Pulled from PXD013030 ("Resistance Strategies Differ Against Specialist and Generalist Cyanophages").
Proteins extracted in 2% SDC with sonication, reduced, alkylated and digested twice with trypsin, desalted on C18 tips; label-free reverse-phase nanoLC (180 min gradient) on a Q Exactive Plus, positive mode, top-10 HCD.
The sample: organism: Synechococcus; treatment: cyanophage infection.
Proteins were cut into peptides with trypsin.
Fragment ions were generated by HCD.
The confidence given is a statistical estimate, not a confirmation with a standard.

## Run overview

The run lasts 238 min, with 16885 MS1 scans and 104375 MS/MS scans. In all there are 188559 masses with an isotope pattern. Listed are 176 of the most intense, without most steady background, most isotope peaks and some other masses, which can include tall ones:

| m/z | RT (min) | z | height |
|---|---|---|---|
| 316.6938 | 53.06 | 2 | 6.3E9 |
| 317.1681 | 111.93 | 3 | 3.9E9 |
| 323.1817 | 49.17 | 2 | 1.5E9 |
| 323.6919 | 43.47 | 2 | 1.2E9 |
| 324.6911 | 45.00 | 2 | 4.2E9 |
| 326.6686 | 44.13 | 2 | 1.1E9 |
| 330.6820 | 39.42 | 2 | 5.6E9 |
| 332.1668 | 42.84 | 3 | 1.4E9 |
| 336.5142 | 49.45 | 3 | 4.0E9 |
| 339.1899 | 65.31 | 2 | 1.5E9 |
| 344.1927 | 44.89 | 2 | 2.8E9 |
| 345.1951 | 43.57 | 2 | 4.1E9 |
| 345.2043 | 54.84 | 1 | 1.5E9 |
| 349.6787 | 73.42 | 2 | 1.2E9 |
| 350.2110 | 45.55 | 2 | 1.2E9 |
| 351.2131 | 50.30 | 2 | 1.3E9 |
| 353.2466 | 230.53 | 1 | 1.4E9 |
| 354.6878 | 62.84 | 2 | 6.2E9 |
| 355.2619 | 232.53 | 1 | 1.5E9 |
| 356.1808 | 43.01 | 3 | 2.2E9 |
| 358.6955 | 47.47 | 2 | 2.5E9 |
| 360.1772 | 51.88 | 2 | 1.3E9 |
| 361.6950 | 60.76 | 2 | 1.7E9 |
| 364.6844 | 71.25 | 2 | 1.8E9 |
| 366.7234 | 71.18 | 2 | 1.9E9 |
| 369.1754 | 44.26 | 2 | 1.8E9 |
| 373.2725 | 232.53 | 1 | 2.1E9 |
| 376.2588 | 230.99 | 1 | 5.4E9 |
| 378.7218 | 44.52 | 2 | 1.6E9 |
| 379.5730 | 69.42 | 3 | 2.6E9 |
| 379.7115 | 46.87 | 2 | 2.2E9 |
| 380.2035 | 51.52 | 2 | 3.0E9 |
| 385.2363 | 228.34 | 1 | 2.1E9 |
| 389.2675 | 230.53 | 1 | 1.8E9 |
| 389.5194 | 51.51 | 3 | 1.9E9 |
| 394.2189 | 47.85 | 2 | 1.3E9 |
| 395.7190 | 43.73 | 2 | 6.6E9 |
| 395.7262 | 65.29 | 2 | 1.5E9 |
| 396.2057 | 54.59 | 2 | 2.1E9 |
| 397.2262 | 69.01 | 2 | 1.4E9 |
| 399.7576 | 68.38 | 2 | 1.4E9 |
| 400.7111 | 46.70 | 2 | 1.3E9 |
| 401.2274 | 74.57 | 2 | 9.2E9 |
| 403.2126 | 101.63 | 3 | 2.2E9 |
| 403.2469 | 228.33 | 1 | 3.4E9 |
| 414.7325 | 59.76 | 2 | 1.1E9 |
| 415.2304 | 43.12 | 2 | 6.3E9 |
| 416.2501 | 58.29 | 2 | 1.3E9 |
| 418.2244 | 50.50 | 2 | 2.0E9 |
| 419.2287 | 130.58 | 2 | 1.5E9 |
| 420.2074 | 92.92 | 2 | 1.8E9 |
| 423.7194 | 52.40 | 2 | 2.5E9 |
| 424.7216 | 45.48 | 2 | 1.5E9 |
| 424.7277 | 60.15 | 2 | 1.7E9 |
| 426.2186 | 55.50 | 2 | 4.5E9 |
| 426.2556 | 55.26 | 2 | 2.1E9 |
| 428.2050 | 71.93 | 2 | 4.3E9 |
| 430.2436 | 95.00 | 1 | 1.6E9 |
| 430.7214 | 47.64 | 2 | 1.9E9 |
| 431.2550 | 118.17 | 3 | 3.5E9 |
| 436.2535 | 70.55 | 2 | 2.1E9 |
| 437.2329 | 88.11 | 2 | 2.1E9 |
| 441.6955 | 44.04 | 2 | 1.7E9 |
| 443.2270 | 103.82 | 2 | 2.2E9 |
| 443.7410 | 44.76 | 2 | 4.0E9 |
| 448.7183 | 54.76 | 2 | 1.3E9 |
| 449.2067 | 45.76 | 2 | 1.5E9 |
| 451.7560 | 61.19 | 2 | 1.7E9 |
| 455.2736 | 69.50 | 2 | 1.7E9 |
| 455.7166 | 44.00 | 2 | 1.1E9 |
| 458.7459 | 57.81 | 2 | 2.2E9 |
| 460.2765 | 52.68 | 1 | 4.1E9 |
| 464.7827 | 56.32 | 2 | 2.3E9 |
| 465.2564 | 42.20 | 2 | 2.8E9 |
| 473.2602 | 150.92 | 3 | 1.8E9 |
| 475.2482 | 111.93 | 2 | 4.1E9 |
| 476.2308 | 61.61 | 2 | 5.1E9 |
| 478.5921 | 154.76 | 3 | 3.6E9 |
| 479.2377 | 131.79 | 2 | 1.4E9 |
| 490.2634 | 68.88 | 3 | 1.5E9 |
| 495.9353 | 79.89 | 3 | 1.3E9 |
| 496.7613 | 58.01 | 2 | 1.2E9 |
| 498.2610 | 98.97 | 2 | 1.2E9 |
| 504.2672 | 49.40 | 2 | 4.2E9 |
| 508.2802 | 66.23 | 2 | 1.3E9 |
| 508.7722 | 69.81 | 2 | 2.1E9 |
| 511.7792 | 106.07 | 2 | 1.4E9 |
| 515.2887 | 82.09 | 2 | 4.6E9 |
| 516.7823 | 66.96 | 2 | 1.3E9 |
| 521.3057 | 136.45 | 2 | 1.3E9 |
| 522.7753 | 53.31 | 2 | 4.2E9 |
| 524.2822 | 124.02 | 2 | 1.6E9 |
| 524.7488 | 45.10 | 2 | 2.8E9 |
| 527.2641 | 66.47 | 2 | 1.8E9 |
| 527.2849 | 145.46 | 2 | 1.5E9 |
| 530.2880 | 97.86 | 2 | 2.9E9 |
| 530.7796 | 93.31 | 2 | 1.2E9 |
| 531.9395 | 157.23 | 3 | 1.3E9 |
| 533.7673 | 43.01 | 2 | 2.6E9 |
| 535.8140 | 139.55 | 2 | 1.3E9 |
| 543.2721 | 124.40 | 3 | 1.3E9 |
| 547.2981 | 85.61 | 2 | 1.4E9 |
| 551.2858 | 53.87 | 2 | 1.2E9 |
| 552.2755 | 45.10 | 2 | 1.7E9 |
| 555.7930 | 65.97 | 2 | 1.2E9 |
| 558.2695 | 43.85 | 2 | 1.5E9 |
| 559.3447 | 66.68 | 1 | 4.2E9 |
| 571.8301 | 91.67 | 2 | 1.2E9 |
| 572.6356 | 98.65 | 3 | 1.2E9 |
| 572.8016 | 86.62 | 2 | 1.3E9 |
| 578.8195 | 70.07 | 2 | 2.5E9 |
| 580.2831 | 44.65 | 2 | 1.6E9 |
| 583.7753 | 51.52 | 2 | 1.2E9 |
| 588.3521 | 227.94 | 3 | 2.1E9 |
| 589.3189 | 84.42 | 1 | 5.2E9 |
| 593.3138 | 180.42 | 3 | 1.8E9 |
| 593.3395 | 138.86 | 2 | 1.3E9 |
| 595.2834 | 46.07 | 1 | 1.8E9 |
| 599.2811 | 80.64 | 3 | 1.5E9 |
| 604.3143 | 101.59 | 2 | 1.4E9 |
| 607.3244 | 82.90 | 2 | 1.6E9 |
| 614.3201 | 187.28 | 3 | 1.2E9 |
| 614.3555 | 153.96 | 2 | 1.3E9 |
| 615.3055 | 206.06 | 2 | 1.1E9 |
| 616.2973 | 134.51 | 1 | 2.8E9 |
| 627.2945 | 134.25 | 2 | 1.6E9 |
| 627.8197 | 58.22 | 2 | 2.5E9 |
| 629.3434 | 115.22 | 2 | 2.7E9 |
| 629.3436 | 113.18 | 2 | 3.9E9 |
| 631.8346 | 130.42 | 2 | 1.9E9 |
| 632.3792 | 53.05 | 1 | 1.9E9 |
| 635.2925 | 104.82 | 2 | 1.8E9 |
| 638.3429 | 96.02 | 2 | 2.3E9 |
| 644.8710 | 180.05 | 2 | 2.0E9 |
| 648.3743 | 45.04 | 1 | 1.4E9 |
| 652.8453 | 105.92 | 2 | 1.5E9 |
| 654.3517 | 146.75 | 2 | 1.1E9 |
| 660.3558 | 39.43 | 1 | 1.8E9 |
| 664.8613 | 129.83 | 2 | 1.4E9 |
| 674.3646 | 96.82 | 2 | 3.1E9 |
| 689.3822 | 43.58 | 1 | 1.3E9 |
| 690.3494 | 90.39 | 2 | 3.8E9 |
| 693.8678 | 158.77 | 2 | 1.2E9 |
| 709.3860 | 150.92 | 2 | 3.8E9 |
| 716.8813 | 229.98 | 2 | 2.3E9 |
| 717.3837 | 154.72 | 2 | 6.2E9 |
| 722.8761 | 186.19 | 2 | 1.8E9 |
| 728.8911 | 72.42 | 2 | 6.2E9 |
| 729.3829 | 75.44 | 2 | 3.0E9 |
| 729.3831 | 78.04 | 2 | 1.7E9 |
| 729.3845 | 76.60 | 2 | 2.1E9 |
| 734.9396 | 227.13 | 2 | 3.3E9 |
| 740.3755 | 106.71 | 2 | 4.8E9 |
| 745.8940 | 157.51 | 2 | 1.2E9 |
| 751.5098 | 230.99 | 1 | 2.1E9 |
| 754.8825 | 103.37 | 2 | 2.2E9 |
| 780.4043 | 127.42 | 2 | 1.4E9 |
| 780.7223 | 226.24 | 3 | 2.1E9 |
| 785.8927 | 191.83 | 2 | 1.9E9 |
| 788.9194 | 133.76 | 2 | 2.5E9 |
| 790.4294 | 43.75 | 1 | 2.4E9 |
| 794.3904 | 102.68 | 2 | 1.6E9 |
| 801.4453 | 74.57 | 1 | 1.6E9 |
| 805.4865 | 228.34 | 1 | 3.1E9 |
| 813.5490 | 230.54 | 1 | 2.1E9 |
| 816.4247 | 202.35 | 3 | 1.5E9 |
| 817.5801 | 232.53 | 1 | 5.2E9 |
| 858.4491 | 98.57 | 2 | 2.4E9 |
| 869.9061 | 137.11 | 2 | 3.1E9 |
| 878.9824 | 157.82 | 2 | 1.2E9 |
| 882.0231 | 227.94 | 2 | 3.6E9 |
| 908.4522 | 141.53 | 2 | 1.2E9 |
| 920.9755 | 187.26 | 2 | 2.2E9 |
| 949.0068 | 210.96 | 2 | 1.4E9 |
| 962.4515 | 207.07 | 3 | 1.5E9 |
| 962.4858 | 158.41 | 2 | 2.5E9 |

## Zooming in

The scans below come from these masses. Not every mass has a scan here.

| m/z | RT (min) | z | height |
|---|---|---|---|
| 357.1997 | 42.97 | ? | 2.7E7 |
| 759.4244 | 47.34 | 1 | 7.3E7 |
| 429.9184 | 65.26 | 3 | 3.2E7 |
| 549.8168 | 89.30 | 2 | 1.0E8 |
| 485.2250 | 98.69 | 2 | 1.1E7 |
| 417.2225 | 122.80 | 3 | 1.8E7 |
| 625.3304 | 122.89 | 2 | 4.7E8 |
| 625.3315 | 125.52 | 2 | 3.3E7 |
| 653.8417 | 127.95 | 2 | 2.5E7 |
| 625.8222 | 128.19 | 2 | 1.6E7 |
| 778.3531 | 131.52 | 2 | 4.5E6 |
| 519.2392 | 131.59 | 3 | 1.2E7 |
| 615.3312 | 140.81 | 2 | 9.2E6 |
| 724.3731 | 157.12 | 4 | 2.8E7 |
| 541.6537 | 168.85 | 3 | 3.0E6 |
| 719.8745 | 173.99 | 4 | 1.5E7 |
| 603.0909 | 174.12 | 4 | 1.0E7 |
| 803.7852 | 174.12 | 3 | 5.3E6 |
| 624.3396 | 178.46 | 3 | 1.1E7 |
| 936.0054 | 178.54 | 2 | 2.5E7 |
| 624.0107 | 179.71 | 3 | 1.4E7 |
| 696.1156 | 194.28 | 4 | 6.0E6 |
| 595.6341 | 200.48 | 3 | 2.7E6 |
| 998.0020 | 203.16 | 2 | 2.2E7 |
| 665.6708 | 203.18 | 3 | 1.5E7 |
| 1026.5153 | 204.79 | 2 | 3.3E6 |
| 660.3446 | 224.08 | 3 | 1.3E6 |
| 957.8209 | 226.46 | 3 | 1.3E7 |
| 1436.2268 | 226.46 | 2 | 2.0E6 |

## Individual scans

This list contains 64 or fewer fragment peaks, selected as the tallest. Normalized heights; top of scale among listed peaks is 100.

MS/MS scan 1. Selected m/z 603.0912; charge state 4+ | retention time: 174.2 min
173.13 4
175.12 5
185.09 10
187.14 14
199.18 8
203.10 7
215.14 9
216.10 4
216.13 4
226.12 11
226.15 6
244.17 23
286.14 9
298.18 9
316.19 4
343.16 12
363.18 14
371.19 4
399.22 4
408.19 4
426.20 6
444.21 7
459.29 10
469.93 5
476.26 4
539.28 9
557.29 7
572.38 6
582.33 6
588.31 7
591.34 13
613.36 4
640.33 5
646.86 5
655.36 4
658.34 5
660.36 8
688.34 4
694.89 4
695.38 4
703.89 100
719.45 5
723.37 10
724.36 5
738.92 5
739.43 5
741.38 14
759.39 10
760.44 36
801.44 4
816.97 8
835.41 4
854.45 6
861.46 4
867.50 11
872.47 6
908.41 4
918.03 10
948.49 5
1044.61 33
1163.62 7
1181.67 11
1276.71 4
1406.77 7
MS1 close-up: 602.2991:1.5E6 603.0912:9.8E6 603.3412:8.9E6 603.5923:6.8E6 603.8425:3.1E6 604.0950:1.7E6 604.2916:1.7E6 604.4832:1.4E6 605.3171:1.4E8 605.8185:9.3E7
Candidates, best first:
- SATTTLTTILPQHPDIFISKPK 99%
Ions assigned: 185.09 int. TT-H2O, 187.14 int. TL-CO, 203.10 int. TT, 215.14 int. TL, 216.13 int. SK, 226.12 int. PQ, 226.15 y2-H2O+, 244.17 y2+, 298.18 int. TTL-H2O, 316.19 int. TTL, 343.16 b4-H2O+, 363.18 int. PQH, 444.21 b5-H2O+, 459.29 y4+, 476.26 int. LPQH, 557.29 b6-H2O+, 572.38 y5+, 582.33 y10-H2O++, 591.34 y10++, 646.86 y11-NH3++, 655.36 y11++, 658.34 b7-H2O+, 688.34 int. PQHPDI, 694.89 y12-H2O++, 695.38 y12-NH3++, 703.89 y12++, 719.45 y6+, 759.39 b8-H2O+, 760.44 y13++, 816.97 y14++, 867.50 y15++, 872.47 b9-H2O+, 918.03 y16++, 1044.61 y9+, 1181.67 y10+, 1406.77 y12+

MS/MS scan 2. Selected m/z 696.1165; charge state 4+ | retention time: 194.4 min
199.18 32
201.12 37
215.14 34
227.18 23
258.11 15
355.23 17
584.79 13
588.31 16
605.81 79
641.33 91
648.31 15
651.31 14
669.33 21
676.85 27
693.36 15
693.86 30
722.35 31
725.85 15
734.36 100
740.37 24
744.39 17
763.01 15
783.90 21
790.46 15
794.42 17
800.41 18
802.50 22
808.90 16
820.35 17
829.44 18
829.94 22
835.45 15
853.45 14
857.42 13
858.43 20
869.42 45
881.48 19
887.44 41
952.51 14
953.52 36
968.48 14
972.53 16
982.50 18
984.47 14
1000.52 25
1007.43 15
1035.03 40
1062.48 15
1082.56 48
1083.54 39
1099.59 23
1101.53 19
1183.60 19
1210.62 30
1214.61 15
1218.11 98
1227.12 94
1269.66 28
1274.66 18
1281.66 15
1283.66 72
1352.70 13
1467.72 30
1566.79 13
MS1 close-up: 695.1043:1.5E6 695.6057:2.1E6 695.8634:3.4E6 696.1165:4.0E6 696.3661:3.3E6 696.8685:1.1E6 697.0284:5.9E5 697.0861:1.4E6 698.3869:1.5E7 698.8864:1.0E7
Candidates, best first:
- LLQVAHQYEQAADVFAQRPEASLVP with an M+1 precursor 99%
Ions assigned: 199.18 a2+, 201.12 int. SL, 215.14 y2+, 227.18 b2+, 258.11 int. EQ, 355.23 b3+, 605.81 b10++, 641.33 b11++, 676.85 b12++, 725.85 b13-NH3++, 734.36 b13++, 783.90 b14++, 790.46 b7+, 953.52 b8+, 1035.03 b18++, 1082.56 b9+, 1183.60 b21++, 1210.62 b10+, 1218.11 b22-H2O++, 1227.12 b22++, 1274.66 b23-H2O++, 1281.66 b11+, 1283.66 b23++, 1352.70 b12+, 1467.72 b13+, 1566.79 b14+

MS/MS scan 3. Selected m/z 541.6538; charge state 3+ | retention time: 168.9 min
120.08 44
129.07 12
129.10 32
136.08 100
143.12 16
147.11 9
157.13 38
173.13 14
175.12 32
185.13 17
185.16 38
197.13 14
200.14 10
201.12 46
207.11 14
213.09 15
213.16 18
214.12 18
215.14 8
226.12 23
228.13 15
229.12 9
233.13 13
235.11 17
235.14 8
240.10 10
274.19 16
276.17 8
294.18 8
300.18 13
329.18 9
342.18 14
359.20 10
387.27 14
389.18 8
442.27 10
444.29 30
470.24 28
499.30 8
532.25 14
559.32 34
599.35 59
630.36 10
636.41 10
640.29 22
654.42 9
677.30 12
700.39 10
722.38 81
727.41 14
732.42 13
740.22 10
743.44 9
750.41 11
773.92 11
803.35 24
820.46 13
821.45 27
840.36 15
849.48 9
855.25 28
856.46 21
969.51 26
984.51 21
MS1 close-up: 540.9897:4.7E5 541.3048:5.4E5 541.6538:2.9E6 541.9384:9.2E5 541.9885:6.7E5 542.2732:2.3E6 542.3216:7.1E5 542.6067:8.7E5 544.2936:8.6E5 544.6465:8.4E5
Candidates, best first:
- VILGTVAIEQPDLVR 99%
Ions assigned: 175.12 y1+, 185.16 a2+, 213.16 b2+, 274.19 y2+, 300.18 y5++, 387.27 y3+, 599.35 y5+, 636.41 b7-H2O+, 654.42 b7+, 727.41 y6+
Probably co-isolated: AIDDPQYVYDAVVR (3+, m/z 541.94): 185.13 b2+, 444.29 y4+, 559.32 y5+, 640.29 b6+, 722.38 y6+, 803.35 b7+, 821.45 y7+, 984.51 y8+

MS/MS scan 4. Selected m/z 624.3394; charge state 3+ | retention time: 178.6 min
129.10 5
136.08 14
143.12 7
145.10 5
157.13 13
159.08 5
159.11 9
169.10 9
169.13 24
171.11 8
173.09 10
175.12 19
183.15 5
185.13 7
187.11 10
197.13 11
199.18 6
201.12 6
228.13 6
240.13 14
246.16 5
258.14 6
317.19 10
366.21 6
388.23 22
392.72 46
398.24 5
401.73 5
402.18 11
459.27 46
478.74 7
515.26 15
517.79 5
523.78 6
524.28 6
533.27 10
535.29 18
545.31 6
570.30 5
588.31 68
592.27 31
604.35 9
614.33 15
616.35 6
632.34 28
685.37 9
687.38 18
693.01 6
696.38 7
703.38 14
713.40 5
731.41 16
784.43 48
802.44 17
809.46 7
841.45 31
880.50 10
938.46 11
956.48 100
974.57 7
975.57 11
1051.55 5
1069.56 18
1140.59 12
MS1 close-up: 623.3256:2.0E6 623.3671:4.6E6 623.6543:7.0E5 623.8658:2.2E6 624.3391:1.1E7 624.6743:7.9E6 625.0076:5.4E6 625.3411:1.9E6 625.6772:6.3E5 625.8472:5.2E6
Candidates, best first:
- VSAFGGIVAIN[+0.9840]GPVEAAAAR 99%
Ions assigned: 143.12 int. GI-CO, 157.13 int. AI-CO, 159.08 int. SA, 159.11 a2+, 169.10 b2-H2O+, 169.13 int. PV-CO, 171.11 int. GI, 175.12 y1+, 185.13 int. AI, 187.11 b2+, 197.13 int. PV, 228.13 int. GGI, 240.13 b3-H2O+, 246.16 y2+, 258.14 b3+, 317.19 y3+, 388.23 y4+, 392.72 y8++, 459.27 y5+, 478.74 y10++, 535.29 y11++, 570.30 y6-H2O+, 588.31 y6+, 604.35 a7+, 614.33 b7-H2O+, 632.34 b7+, 687.38 y7+, 696.38 y15-H2O++, 713.40 b8-H2O+, 731.41 b8+, 784.43 y8+, 802.44 b9+, 841.45 y9+, 938.46 y10-H2O+, 956.48 y10+, 1051.55 y11-H2O+, 1069.56 y11+, 1140.59 y12+

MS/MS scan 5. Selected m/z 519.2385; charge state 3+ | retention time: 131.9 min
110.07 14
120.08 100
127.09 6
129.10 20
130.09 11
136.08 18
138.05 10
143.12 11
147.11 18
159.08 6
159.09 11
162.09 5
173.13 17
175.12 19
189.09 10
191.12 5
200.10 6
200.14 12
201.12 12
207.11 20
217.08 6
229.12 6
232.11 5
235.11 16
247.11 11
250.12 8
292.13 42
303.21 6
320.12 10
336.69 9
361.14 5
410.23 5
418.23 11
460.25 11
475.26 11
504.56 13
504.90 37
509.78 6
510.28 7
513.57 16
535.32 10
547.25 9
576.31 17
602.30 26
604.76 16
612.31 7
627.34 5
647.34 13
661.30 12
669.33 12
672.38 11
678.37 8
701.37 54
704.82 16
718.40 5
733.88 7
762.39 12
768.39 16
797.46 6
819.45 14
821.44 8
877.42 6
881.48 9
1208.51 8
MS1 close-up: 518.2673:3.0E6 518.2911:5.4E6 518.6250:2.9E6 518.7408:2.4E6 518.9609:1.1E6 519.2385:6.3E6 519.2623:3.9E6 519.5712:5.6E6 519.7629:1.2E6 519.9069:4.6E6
Candidates, best first:
- FSIDDTDWTGDRK 99%
Ions assigned: 120.08 F immonium, 129.10 y1-H2O+, 130.09 y1-NH3+, 147.11 y1+, 159.09 W immonium, 207.11 a2+, 235.11 b2+, 303.21 y2+, 475.26 y4+, 513.57 parent-NH3+++, 547.25 y9++, 576.31 y5+, 604.76 y10++, 661.30 y11++, 704.82 y12++, 762.39 y6+, 877.42 y7+, 1208.51 y10+
Probably co-isolated: SGRPVDGVIHFAGLK (3+, m/z 518.29): 535.32 y5+, 612.31 b6+, 669.33 b7+, 672.38 y6+, 768.39 b8+, 881.48 b9+

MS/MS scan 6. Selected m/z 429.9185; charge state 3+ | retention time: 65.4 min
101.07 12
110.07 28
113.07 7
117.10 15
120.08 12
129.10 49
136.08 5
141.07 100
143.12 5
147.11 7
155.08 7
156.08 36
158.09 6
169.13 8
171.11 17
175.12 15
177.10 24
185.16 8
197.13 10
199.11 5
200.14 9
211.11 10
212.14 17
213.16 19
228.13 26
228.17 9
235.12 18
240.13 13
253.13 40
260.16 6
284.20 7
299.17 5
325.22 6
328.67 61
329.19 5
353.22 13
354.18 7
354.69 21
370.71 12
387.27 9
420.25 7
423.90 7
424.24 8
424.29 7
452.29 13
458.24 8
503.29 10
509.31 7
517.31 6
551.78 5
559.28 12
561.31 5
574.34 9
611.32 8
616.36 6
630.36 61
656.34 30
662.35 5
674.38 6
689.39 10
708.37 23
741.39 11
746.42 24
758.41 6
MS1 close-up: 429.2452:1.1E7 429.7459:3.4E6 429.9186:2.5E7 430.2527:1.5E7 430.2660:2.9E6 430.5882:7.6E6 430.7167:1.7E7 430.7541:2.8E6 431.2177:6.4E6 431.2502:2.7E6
Candidates, best first:
- QVIAVSSGKGGVGK with an M+1 precursor 25%
- NIIAVSSGKGGVGK with an M+1 precursor 5%
The evidence is split between these peptides.
Ions assigned (first sequence): 101.07 a1+, 129.10 y1-H2O+, 147.11 y1+, 200.14 a2+, 211.11 b2-NH3+, 228.13 b2+, 689.39 y8+, 758.41 y9-H2O+

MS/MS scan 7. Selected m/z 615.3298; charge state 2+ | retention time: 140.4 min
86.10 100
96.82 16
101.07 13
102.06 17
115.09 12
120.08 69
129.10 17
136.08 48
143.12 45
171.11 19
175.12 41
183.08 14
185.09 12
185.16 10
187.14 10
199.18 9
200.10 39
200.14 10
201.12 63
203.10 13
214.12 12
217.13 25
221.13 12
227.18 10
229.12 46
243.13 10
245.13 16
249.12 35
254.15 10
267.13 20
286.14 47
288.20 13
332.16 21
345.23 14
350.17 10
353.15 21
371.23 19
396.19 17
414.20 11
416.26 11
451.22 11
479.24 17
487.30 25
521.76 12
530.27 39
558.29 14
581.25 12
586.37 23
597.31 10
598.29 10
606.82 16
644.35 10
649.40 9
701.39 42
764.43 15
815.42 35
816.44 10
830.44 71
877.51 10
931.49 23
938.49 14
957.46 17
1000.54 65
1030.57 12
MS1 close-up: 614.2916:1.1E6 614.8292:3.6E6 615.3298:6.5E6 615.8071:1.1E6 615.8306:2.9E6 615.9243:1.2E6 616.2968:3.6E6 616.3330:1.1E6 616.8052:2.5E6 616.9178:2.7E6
Candidates, best first:
- VEGIEDVAAGLR with an M+1 precursor 99%
Ions assigned: 86.10 L/I immonium, 102.06 E immonium, 175.12 y1+, 200.10 int. AAG, 201.12 a2+, 229.12 b2+, 286.14 b3+, 288.20 y2+, 345.23 y3+, 416.26 y4+, 487.30 y5+, 586.37 y6+, 701.39 y7+, 830.44 y8+, 1000.54 y10+

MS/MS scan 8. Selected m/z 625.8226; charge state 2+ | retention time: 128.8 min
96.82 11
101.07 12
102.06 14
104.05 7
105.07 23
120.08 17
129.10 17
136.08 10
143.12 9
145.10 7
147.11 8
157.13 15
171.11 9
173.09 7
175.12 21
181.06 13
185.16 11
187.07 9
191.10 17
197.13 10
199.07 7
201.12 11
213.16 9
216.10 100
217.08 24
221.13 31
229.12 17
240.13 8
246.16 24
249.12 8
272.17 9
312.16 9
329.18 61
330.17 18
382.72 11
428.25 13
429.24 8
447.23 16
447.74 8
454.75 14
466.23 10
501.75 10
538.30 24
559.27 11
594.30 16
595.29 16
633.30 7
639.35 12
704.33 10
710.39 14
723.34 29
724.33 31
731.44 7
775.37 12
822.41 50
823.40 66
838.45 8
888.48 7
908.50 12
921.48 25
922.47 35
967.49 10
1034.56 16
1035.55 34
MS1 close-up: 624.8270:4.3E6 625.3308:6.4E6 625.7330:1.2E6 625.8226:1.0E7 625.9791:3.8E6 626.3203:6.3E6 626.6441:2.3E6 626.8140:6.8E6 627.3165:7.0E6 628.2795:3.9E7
Candidates, best first:
- SQ[+0.9840]LVVEFSNAR 45%
- SQLVVEFSN[+0.9840]AR 20%
- SQLVVEFSNAR with an M+1 precursor 15%
Ions assigned (first sequence): 102.06 E immonium, 120.08 F immonium, 175.12 y1+, 199.07 b2-H2O+, 217.08 b2+, 246.16 y2+, 312.16 b3-H2O+, 330.17 b3+, 429.24 b4+, 447.23 y4+, 594.30 y5+, 723.34 y6+, 822.41 y7+, 921.48 y8+, 1034.56 y9+

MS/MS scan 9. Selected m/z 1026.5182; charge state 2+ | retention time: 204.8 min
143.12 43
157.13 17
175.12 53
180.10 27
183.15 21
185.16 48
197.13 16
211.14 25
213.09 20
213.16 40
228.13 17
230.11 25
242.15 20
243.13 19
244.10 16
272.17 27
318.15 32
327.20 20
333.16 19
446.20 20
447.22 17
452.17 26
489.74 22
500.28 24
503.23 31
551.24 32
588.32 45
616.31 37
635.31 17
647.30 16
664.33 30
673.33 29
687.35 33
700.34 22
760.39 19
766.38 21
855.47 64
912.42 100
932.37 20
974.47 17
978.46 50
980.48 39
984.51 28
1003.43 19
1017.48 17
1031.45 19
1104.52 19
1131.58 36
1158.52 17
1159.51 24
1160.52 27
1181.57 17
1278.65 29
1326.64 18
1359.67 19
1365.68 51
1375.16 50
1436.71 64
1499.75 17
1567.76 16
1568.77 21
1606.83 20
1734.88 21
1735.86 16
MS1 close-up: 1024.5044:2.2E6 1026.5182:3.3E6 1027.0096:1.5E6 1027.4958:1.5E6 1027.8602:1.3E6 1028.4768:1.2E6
Candidates, best first:
- [+57.0215]-LM[+15.9949]QGIASFFEPAVNVAER 85%
Ions assigned: 143.12 a1+, 175.12 y1+, 242.15 int. GIA, 318.15 b2+, 446.20 b3+, 503.23 b4+, 588.32 y5+, 616.31 b5+, 687.35 b6+, 855.47 y8+, 984.51 y9+, 1131.58 y10+, 1278.65 y11+, 1436.71 y13+, 1606.83 y15+, 1734.88 y16+

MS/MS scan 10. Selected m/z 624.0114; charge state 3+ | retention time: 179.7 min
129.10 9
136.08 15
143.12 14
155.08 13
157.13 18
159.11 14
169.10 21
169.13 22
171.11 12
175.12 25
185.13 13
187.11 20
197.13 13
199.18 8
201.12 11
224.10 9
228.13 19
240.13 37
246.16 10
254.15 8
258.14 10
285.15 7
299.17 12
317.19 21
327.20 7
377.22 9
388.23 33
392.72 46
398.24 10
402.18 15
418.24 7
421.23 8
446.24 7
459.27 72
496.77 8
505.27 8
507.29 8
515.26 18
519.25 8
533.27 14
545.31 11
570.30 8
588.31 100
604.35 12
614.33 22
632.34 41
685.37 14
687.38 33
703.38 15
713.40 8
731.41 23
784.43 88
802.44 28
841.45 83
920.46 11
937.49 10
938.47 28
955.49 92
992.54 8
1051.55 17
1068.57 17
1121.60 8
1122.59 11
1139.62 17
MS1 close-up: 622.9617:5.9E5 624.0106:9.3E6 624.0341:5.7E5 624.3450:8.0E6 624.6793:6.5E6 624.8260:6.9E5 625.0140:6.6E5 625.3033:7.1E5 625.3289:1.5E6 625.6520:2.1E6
Compared with scan 4, the neutral mass is about 0.98 Da lighter. Recurring here: scan 4's y3+, y4+, y5+, y6+, y7+, y8+, y8++ and y9+. Shifted by that mass: that scan's y10+ to 955.49, y11+ to 1068.57, y12+ to 1139.62.
Candidates, best first:
- VSAFGGIVAINGPVEAAAAR 99%
Ions assigned: 143.12 int. GI-CO, 155.08 int. GP, 157.13 int. AI-CO, 159.11 a2+, 169.10 b2-H2O+, 169.13 int. PV-CO, 171.11 int. GI, 175.12 y1+, 185.13 int. AI, 187.11 b2+, 197.13 int. PV, 228.13 int. IN, 240.13 b3-H2O+, 246.16 y2+, 254.15 int. GPV, 258.14 b3+, 285.15 int. ING, 299.17 int. AIN, 317.19 y3+, 327.20 int. GGIV, 388.23 y4+, 392.72 y8++, 398.24 int. VAIN, 421.23 y9++, 459.27 y5+, 519.25 b6+, 588.31 y6+, 604.35 a7+, 614.33 b7-H2O+, 632.34 b7+, 687.38 y7+, 713.40 b8-H2O+, 731.41 b8+, 784.43 y8+, 802.44 b9+, 841.45 y9+, 937.49 y10-H2O+, 938.47 y10-NH3+, 955.49 y10+, 1051.55 y11-NH3+, 1068.57 y11+, 1121.60 y12-H2O+, 1122.59 y12-NH3+, 1139.62 y12+

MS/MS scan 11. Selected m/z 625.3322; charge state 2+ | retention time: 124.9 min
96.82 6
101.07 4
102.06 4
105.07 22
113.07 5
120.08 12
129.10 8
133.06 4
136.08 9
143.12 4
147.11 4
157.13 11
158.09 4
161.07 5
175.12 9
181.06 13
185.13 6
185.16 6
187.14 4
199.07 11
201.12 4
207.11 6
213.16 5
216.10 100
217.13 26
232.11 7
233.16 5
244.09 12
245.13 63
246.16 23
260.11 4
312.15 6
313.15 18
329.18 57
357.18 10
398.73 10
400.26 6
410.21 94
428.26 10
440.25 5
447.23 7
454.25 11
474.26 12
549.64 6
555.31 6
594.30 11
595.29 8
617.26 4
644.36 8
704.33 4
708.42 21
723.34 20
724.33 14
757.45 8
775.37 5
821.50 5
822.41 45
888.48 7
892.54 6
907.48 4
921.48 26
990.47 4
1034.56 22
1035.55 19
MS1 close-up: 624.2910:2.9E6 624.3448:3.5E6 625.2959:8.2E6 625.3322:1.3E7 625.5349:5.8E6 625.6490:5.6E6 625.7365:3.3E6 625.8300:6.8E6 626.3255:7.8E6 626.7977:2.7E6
Candidates, best first:
- SQLVVEFSNAR 99%
Ions assigned: 101.07 Q immonium, 102.06 E immonium, 120.08 F immonium, 158.09 y1-NH3+, 175.12 y1+, 185.16 int. LV-CO, 199.07 b2-NH3+, 213.16 int. LV, 216.10 b2+, 246.16 y2+, 312.15 b3-NH3+, 329.18 b3+, 447.23 y4+, 594.30 y5+, 723.34 y6+, 822.41 y7+, 921.48 y8+, 1034.56 y9+

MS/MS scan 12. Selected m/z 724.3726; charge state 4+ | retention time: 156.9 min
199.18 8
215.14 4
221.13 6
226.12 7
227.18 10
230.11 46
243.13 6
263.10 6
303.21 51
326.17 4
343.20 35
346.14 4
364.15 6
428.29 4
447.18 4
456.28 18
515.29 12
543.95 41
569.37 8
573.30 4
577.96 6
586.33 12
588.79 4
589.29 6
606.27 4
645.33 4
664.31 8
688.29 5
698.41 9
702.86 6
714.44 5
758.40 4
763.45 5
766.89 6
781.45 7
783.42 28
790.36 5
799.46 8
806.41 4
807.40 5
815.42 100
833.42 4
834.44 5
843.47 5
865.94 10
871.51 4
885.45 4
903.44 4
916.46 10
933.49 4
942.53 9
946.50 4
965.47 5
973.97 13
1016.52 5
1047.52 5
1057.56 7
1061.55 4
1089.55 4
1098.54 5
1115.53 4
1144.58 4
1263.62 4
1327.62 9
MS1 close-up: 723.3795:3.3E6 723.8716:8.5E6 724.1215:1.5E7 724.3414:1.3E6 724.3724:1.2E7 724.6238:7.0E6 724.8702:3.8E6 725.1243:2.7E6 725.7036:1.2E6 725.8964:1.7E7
Candidates, best first:
- TQLILETFDTTPQM[+15.9949]TVDVEKAPDKR with an M+2 precursor 99%
Ions assigned: 199.18 int. LI-CO, 215.14 int. LE-CO, 226.12 int. PQ, 227.18 int. LI, 230.11 b2+, 243.13 int. LE, 263.10 int. FD, 303.21 y2+, 326.17 b3-NH3+, 343.20 b3+, 346.14 int. TFD-H2O, 364.15 int. TFD, 428.29 a4+, 456.28 b4+, 515.29 y4+, 543.95 y14+++, 569.37 b5+, 586.33 y5+, 698.41 b6+, 702.86 y12++, 766.89 y13++, 781.45 b7-H2O+, 783.42 y14-CH4SO++, 799.46 b7+, 806.41 y14-H2O++, 815.42 y14++, 843.47 y7+, 865.94 y15++, 916.46 y16++, 942.53 y8+, 965.47 y17-NH3++, 973.97 y17++, 1047.52 y18++, 1057.56 y9+, 1061.55 b9+, 1144.58 b10-H2O+

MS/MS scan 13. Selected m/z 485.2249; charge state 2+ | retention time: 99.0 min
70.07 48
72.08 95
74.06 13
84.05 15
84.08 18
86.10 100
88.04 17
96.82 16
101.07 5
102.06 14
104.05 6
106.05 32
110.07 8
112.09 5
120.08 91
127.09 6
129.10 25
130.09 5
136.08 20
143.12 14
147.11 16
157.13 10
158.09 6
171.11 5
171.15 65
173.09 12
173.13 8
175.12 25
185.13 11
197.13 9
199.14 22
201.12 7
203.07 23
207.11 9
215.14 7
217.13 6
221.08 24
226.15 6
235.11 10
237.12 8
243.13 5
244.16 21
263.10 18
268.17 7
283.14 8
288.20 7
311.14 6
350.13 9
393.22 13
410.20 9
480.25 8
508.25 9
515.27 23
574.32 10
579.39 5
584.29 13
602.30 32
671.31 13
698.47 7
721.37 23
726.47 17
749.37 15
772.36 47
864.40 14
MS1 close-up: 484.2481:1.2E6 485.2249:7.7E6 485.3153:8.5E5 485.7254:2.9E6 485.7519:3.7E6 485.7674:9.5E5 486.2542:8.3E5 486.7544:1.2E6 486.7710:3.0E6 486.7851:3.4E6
Candidates, best first:
- [+57.0215]-RPGFSFDS 40%
Ions assigned: 70.07 P immonium, 88.04 y1-H2O+, 106.05 y1+, 112.09 R-NH3 immonium, 120.08 F immonium, 203.07 y2-H2O+, 221.08 y2+, 350.13 y3-H2O+, 515.27 b4+, 584.29 b5-H2O+, 602.30 b5+, 721.37 a6+, 749.37 b6+, 864.40 b7+

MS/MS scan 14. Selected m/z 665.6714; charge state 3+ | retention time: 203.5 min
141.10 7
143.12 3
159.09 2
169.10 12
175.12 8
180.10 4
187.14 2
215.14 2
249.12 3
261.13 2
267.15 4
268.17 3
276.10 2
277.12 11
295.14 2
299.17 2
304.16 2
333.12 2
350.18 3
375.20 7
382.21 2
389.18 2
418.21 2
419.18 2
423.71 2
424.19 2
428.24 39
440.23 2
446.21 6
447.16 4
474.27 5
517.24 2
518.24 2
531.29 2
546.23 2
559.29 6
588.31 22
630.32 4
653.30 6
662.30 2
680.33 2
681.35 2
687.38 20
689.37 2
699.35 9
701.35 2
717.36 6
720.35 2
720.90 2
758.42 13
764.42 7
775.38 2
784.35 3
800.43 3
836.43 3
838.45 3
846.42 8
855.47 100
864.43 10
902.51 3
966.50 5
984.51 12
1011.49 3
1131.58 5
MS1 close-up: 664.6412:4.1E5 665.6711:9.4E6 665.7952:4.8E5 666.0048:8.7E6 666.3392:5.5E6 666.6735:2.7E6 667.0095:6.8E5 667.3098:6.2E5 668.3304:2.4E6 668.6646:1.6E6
Relative to scan 9, this peptide measures about 57.03 Da lighter. The peaks in common include that scan's y1+, y5+, y8+, y9+ and y10+. Moved by the same mass: scan 9's b2+ to 261.13, b4+ to 446.21, b5+ to 559.29, b6+ to 630.32.
Candidates, best first:
- LM[+15.9949]QGIASFFEPAVNVAER 99%
Ions assigned: 141.10 int. PA-CO, 169.10 int. PA, 175.12 y1+, 249.12 int. FE-CO, 261.13 b2+, 267.15 int. FF-CO, 268.17 int. PAV, 276.10 int. M[+15.9949]Q, 277.12 int. FE, 295.14 int. FF, 299.17 int. QGI, 304.16 y2+, 333.12 int. M[+15.9949]QG, 375.20 y3+, 382.21 b4-CH4SO+, 389.18 b3+, 418.21 a4+, 424.19 int. FFE, 428.24 y8++, 446.21 b4+, 474.27 y4+, 531.29 a5+, 559.29 b5+, 588.31 y5+, 630.32 b6+, 687.38 y6+, 689.37 a7+, 699.35 b7-H2O+, 717.36 b7+, 758.42 y7+, 800.43 b8-CH4SO+, 838.45 y8-NH3+, 846.42 b8-H2O+, 855.47 y8+, 864.43 b8+, 966.50 y9-H2O+, 984.51 y9+, 1011.49 b9+, 1131.58 y10+

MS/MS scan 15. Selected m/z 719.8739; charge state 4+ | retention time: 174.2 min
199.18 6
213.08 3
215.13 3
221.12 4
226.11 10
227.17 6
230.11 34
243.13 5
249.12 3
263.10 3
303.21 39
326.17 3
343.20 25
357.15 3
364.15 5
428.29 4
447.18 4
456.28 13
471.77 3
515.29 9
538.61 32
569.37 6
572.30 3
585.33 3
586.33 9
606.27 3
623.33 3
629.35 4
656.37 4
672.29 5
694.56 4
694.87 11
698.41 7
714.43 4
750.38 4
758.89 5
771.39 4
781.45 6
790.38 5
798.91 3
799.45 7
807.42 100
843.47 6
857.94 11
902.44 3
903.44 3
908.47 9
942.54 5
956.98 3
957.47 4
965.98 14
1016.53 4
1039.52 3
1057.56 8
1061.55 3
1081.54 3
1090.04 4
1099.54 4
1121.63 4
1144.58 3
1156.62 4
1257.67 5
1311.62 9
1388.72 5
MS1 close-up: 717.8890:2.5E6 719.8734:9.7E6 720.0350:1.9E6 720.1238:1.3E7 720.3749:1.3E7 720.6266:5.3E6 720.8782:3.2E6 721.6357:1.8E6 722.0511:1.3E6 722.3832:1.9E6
Candidates, best first:
- TQLILETFDTTPQMTVDVEKAPDKR 99%
Ions assigned: 243.13 int. LE, 249.12 int. TF, 263.10 int. FD, 303.21 y2+, 326.17 b3-NH3+, 343.20 b3+, 364.15 int. TFD, 428.29 a4+, 456.28 b4+, 471.77 y8++, 515.29 y4+, 538.61 y14+++, 569.37 b5+, 572.30 y15+++, 586.33 y5+, 629.35 y11++, 694.87 y12++, 698.41 b6+, 714.43 y6+, 750.38 y13-NH3++, 758.89 y13++, 781.45 b7-H2O+, 798.91 y14-NH3++, 799.45 b7+, 807.42 y14++, 843.47 y7+, 857.94 y15++, 908.47 y16++, 942.54 y8+, 956.98 y17-H2O++, 957.47 y17-NH3++, 965.98 y17++, 1039.52 y18++, 1057.56 y9+, 1061.55 b9+, 1081.54 y19-NH3++, 1090.04 y19++, 1144.58 b10-H2O+, 1156.62 y10+, 1257.67 y11+, 1388.72 y12+

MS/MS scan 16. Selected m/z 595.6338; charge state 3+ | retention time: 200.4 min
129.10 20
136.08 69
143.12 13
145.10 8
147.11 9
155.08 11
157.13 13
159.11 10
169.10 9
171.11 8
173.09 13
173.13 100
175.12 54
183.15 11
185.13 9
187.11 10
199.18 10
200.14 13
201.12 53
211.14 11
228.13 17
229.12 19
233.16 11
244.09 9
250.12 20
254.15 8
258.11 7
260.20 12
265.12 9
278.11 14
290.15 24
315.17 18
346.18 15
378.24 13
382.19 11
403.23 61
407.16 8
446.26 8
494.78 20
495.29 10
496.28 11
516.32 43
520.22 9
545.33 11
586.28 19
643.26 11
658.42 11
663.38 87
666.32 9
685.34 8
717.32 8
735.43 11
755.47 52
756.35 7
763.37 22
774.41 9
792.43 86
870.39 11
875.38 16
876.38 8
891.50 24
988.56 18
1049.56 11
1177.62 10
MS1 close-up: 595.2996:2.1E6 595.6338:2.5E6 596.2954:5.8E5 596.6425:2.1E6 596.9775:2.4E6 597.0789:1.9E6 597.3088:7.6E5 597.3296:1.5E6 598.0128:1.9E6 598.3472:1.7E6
Candidates, best first:
- SINYEGAGTVEFLLDR with an M+1 precursor 99%
Ions assigned: 136.08 Y immonium, 173.13 a2+, 175.12 y1+, 200.14 int. IN-CO, 201.12 b2+, 228.13 int. IN, 229.12 int. VE, 250.12 int. NY-CO, 258.11 int. EGA, 278.11 int. NY, 290.15 y2+, 315.17 b3+, 403.23 y3+, 407.16 int. NYE, 516.32 y4+, 663.38 y5+, 717.32 b7-H2O+, 774.41 y6-H2O+, 792.43 y6+, 875.38 b9-H2O+, 876.38 b9-NH3+, 891.50 y7+, 1049.56 y9+, 1177.62 y11+

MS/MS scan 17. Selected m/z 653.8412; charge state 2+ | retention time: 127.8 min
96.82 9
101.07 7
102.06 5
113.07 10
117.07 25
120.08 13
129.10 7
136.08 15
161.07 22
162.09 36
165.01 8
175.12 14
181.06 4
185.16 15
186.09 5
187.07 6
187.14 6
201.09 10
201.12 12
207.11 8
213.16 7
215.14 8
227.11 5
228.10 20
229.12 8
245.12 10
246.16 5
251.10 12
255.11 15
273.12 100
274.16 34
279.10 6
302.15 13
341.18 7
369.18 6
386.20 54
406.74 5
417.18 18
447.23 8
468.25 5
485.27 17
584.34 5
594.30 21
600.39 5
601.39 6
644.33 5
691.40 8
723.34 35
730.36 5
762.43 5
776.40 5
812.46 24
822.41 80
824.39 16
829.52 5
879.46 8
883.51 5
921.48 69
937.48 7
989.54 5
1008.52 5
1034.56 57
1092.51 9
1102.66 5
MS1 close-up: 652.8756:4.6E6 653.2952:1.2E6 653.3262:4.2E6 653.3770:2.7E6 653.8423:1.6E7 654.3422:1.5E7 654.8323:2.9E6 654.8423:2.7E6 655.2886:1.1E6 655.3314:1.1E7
Relative to scan 11, the neutral mass is about 57.02 Da heavier. Shared peaks include scan 11's y1+, y2+, y4+, y5+, y6+, y7+, y8+ and y9+. Shifted by that mass: scan 11's b2+ to 273.12, b3+ to 386.20.
Candidates, best first:
- [+57.0215]-SQLVVEFSNAR 70%
Ions assigned: 101.07 Q immonium, 102.06 E immonium, 117.07 a1+, 120.08 F immonium, 175.12 y1+, 185.16 int. LV-CO, 186.09 int. NA, 201.12 int. VE-CO, 213.16 int. LV, 229.12 int. VE, 245.12 a2+, 246.16 y2+, 255.11 b2-H2O+, 273.12 b2+, 369.18 b3-NH3+, 386.20 b3+, 447.23 y4+, 468.25 b4-NH3+, 485.27 b4+, 584.34 b5+, 594.30 y5+, 723.34 y6+, 822.41 y7+, 921.48 y8+, 1034.56 y9+

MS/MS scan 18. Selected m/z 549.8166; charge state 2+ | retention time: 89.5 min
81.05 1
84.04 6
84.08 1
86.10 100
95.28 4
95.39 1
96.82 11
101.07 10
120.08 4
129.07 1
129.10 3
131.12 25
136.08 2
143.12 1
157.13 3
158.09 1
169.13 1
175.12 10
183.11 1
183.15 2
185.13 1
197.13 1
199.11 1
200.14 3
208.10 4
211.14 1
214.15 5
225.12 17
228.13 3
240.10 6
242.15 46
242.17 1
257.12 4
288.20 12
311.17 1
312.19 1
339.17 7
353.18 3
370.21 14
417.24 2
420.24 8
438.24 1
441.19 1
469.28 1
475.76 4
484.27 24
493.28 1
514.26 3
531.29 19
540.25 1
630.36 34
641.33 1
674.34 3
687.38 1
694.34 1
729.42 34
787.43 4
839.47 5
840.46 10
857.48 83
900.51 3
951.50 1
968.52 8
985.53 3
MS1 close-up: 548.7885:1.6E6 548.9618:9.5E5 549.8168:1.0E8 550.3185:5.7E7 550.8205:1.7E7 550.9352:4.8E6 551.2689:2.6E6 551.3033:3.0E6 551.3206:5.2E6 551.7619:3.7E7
Candidates, best first:
- IQQVVNELR 99%
Ions assigned: 84.04 E-H2O immonium, 86.10 L/I immonium, 101.07 Q immonium, 158.09 y1-NH3+, 175.12 y1+, 200.14 int. QV-CO, 214.15 a2+, 225.12 b2-NH3+, 228.13 int. QV, 242.15 b2+, 257.12 int. QQ, 288.20 y2+, 353.18 b3-NH3+, 370.21 b3+, 417.24 y3+, 420.24 y7-H2O++, 469.28 b4+, 484.27 y8-H2O++, 493.28 y8++, 514.26 y4-NH3+, 531.29 y4+, 630.36 y5+, 729.42 y6+, 839.47 y7-H2O+, 840.46 y7-NH3+, 857.48 y7+, 968.52 y8-NH3+
Probably co-isolated: TPLLVERPSS (2+, m/z 549.81): 199.11 b2+, 312.19 b3+, 674.34 y6+, 787.43 y7+, 900.51 y8+

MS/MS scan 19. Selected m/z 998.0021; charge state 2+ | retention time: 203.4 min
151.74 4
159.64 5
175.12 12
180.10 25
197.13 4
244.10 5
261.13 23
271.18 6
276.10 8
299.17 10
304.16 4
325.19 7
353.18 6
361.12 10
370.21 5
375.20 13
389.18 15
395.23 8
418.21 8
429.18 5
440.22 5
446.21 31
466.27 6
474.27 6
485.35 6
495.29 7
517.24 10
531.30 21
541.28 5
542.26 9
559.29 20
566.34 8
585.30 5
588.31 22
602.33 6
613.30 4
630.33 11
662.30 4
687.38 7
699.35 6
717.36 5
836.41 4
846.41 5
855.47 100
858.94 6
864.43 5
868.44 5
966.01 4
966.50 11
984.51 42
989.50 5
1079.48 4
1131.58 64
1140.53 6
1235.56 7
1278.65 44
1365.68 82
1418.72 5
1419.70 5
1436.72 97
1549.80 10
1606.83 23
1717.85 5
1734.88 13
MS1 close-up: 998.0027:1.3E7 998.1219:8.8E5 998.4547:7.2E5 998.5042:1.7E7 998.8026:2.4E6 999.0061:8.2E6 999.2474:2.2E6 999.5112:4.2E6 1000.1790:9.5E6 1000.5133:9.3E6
Same neutral mass as scan 14, at another charge and at about the same time. Recurring here: scan 14's y2+, y3+, y4+, y5+, y6+, y8+, y9+ and y10+.
Candidates, best first:
- LM[+15.9949]QGIASFFEPAVNVAER 99%
Ions assigned: 175.12 y1+, 197.13 b2-CH4SO+, 261.13 b2+, 276.10 int. M[+15.9949]Q, 299.17 int. QGI, 304.16 y2+, 325.19 b3-CH4SO+, 370.21 int. QGIA, 375.20 y3+, 389.18 b3+, 418.21 a4+, 429.18 b4-NH3+, 446.21 b4+, 474.27 y4+, 495.29 b5-CH4SO+, 531.30 a5+, 541.28 b5-H2O+, 542.26 b5-NH3+, 559.29 b5+, 588.31 y5+, 602.33 a6+, 613.30 b6-NH3+, 630.33 b6+, 687.38 y6+, 699.35 b7-H2O+, 717.36 b7+, 846.41 b8-H2O+, 855.47 y8+, 858.94 y16-H2O++, 864.43 b8+, 966.01 parent-CH4SO++, 966.50 y9-H2O+, 984.51 y9+, 1131.58 y10+, 1140.53 b10+, 1278.65 y11+, 1365.68 y12+, 1419.70 y13-NH3+, 1436.72 y13+, 1549.80 y14+, 1606.83 y15+, 1717.85 y16-NH3+, 1734.88 y16+

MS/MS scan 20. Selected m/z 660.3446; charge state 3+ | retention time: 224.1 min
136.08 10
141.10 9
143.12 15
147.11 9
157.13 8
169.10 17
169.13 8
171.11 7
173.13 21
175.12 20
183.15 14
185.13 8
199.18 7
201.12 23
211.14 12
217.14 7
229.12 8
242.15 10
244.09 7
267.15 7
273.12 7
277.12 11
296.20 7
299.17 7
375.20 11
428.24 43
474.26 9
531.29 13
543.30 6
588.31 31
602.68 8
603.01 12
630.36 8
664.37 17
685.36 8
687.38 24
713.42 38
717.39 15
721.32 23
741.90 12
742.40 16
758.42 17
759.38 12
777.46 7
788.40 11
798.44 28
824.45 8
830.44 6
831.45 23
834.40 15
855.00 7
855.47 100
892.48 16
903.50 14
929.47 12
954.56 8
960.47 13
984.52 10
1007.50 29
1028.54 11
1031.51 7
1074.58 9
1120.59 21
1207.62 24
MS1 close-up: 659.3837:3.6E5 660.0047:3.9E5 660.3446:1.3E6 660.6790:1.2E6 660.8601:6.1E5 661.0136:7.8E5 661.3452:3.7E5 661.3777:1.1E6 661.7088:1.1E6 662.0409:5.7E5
Against scan 19, this peptide measures about 15.98 Da lighter. The peaks in common include scan 19's y1+, y3+, y4+, y5+, y6+, y8+ and y9+.
Candidates, best first:
- LMQGIASFFEPAVNVAER 90%
Ions assigned: 175.12 y1+, 217.14 a2+, 242.15 int. GIA, 299.17 int. QGI, 375.20 y3+, 428.24 y8++, 474.26 y4+, 543.30 b5+, 588.31 y5+, 687.38 y6+, 758.42 y7+, 855.47 y8+, 984.52 y9+

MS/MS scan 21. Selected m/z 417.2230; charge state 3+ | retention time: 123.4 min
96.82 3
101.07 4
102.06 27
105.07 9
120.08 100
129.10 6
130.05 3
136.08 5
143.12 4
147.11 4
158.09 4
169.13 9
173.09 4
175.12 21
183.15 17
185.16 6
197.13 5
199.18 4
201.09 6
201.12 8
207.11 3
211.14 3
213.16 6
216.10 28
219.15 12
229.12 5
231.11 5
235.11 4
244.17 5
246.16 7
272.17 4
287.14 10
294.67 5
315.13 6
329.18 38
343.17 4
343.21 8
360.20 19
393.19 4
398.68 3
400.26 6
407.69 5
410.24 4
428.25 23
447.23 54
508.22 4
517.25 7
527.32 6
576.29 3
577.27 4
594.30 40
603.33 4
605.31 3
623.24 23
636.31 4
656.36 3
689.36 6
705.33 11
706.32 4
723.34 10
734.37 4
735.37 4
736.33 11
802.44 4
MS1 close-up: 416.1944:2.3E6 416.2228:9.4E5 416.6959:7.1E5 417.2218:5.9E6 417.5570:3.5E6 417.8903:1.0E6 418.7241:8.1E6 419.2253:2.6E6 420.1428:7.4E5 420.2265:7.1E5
Same neutral mass as scan 11, at another charge. The peaks in common include scan 11's b2+, b3+, y1+, y2+, y4+, y5+ and y6+.
Candidates, best first:
- SQLVVEFSNAR 99%
Ions assigned: 101.07 Q immonium, 102.06 E immonium, 120.08 F immonium, 158.09 y1-NH3+, 175.12 y1+, 185.16 int. LV-CO, 207.11 int. FS-CO, 213.16 int. LV, 216.10 b2+, 235.11 int. FS, 246.16 y2+, 329.18 b3+, 343.17 y3-NH3+, 360.20 y3+, 400.26 a4+, 410.24 b4-H2O+, 428.25 b4+, 447.23 y4+, 527.32 b5+, 576.29 y5-H2O+, 577.27 y5-NH3+, 594.30 y5+, 656.36 b6+, 705.33 y6-H2O+, 723.34 y6+

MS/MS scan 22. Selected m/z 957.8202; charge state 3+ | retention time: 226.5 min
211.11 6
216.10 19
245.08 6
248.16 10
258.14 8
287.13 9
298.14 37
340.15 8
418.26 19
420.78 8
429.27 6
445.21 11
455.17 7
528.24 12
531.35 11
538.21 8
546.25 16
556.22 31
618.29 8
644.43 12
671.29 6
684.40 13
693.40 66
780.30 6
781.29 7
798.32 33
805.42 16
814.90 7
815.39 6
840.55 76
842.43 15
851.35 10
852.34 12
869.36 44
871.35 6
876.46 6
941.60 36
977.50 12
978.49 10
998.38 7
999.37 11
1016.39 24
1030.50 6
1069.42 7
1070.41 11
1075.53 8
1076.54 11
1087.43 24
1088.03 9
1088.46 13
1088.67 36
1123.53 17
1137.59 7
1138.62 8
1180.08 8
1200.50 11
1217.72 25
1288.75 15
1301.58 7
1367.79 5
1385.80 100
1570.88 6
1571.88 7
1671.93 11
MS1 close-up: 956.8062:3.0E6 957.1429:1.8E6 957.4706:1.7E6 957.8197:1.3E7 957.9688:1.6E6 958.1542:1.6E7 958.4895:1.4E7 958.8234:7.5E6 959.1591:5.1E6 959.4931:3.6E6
Candidates, best first:
- [-17.0265]-QVEDTNQAM[+15.9949]AITGGAPAEFTPVLLGITK 99%
Ions assigned: 211.11 b2+, 216.10 int. TN, 245.08 int. ED, 248.16 y2+, 287.13 int. TGGA, 298.14 int. PAE, 340.15 b3+, 418.26 y4+, 420.78 y8++, 445.21 int. PAEF, 455.17 b4+, 531.35 y5+, 538.21 b5-H2O+, 546.25 int. PAEFT, 556.22 b5+, 644.43 y6+, 684.40 y13-H2O++, 693.40 y13++, 781.29 b7-NH3+, 798.32 b7+, 840.55 y8+, 851.35 b8-H2O+, 852.34 b8-NH3+, 869.36 b8+, 941.60 y9+, 998.38 b9-H2O+, 999.37 b9-NH3+, 1016.39 b9+, 1069.42 b10-H2O+, 1070.41 b10-NH3+, 1087.43 b10+, 1088.67 y10+, 1217.72 y11+, 1288.75 y12+, 1367.79 y13-H2O+, 1385.80 y13+, 1570.88 y16+, 1571.88 y16+ isotope, 1671.93 y17+

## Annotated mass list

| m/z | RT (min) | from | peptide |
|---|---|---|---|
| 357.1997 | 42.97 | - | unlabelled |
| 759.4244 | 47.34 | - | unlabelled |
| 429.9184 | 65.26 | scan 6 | QVIAVSSGKGGVGK with an M+1 precursor (only a guess) |
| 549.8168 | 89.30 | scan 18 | IQQVVNELR |
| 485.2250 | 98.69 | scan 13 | [+57.0215]-RPGFSFDS (only a guess) |
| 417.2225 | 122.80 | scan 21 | SQLVVEFSNAR |
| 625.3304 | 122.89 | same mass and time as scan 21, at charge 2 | SQLVVEFSNAR |
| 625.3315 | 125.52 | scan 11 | SQLVVEFSNAR |
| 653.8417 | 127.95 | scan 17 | [+57.0215]-SQLVVEFSNAR (uncertain) |
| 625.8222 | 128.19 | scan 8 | SQ[+0.9840]LVVEFSNAR (only a guess) |
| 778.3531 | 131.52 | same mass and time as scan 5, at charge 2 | FSIDDTDWTGDRK |
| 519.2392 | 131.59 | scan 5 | FSIDDTDWTGDRK |
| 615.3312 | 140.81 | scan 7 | VEGIEDVAAGLR with an M+1 precursor |
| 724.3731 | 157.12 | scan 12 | TQLILETFDTTPQM[+15.9949]TVDVEKAPDKR with an M+2 precursor |
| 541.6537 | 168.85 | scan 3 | VILGTVAIEQPDLVR |
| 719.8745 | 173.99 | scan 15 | TQLILETFDTTPQMTVDVEKAPDKR |
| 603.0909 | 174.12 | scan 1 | SATTTLTTILPQHPDIFISKPK |
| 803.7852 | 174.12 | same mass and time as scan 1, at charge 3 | SATTTLTTILPQHPDIFISKPK |
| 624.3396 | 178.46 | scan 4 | VSAFGGIVAIN[+0.9840]GPVEAAAAR |
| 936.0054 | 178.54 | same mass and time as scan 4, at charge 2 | VSAFGGIVAIN[+0.9840]GPVEAAAAR |
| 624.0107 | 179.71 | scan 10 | VSAFGGIVAINGPVEAAAAR |
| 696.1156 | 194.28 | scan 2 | LLQVAHQYEQAADVFAQRPEASLVP with an M+1 precursor |
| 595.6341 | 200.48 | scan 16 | SINYEGAGTVEFLLDR with an M+1 precursor |
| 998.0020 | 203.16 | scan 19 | LM[+15.9949]QGIASFFEPAVNVAER |
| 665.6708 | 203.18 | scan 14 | LM[+15.9949]QGIASFFEPAVNVAER |
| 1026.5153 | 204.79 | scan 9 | [+57.0215]-LM[+15.9949]QGIASFFEPAVNVAER |
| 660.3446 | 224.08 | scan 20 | LMQGIASFFEPAVNVAER |
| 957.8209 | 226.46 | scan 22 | [-17.0265]-QVEDTNQAM[+15.9949]AITGGAPAEFTPVLLGITK |
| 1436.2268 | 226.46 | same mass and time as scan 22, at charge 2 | [-17.0265]-QVEDTNQAM[+15.9949]AITGGAPAEFTPVLLGITK |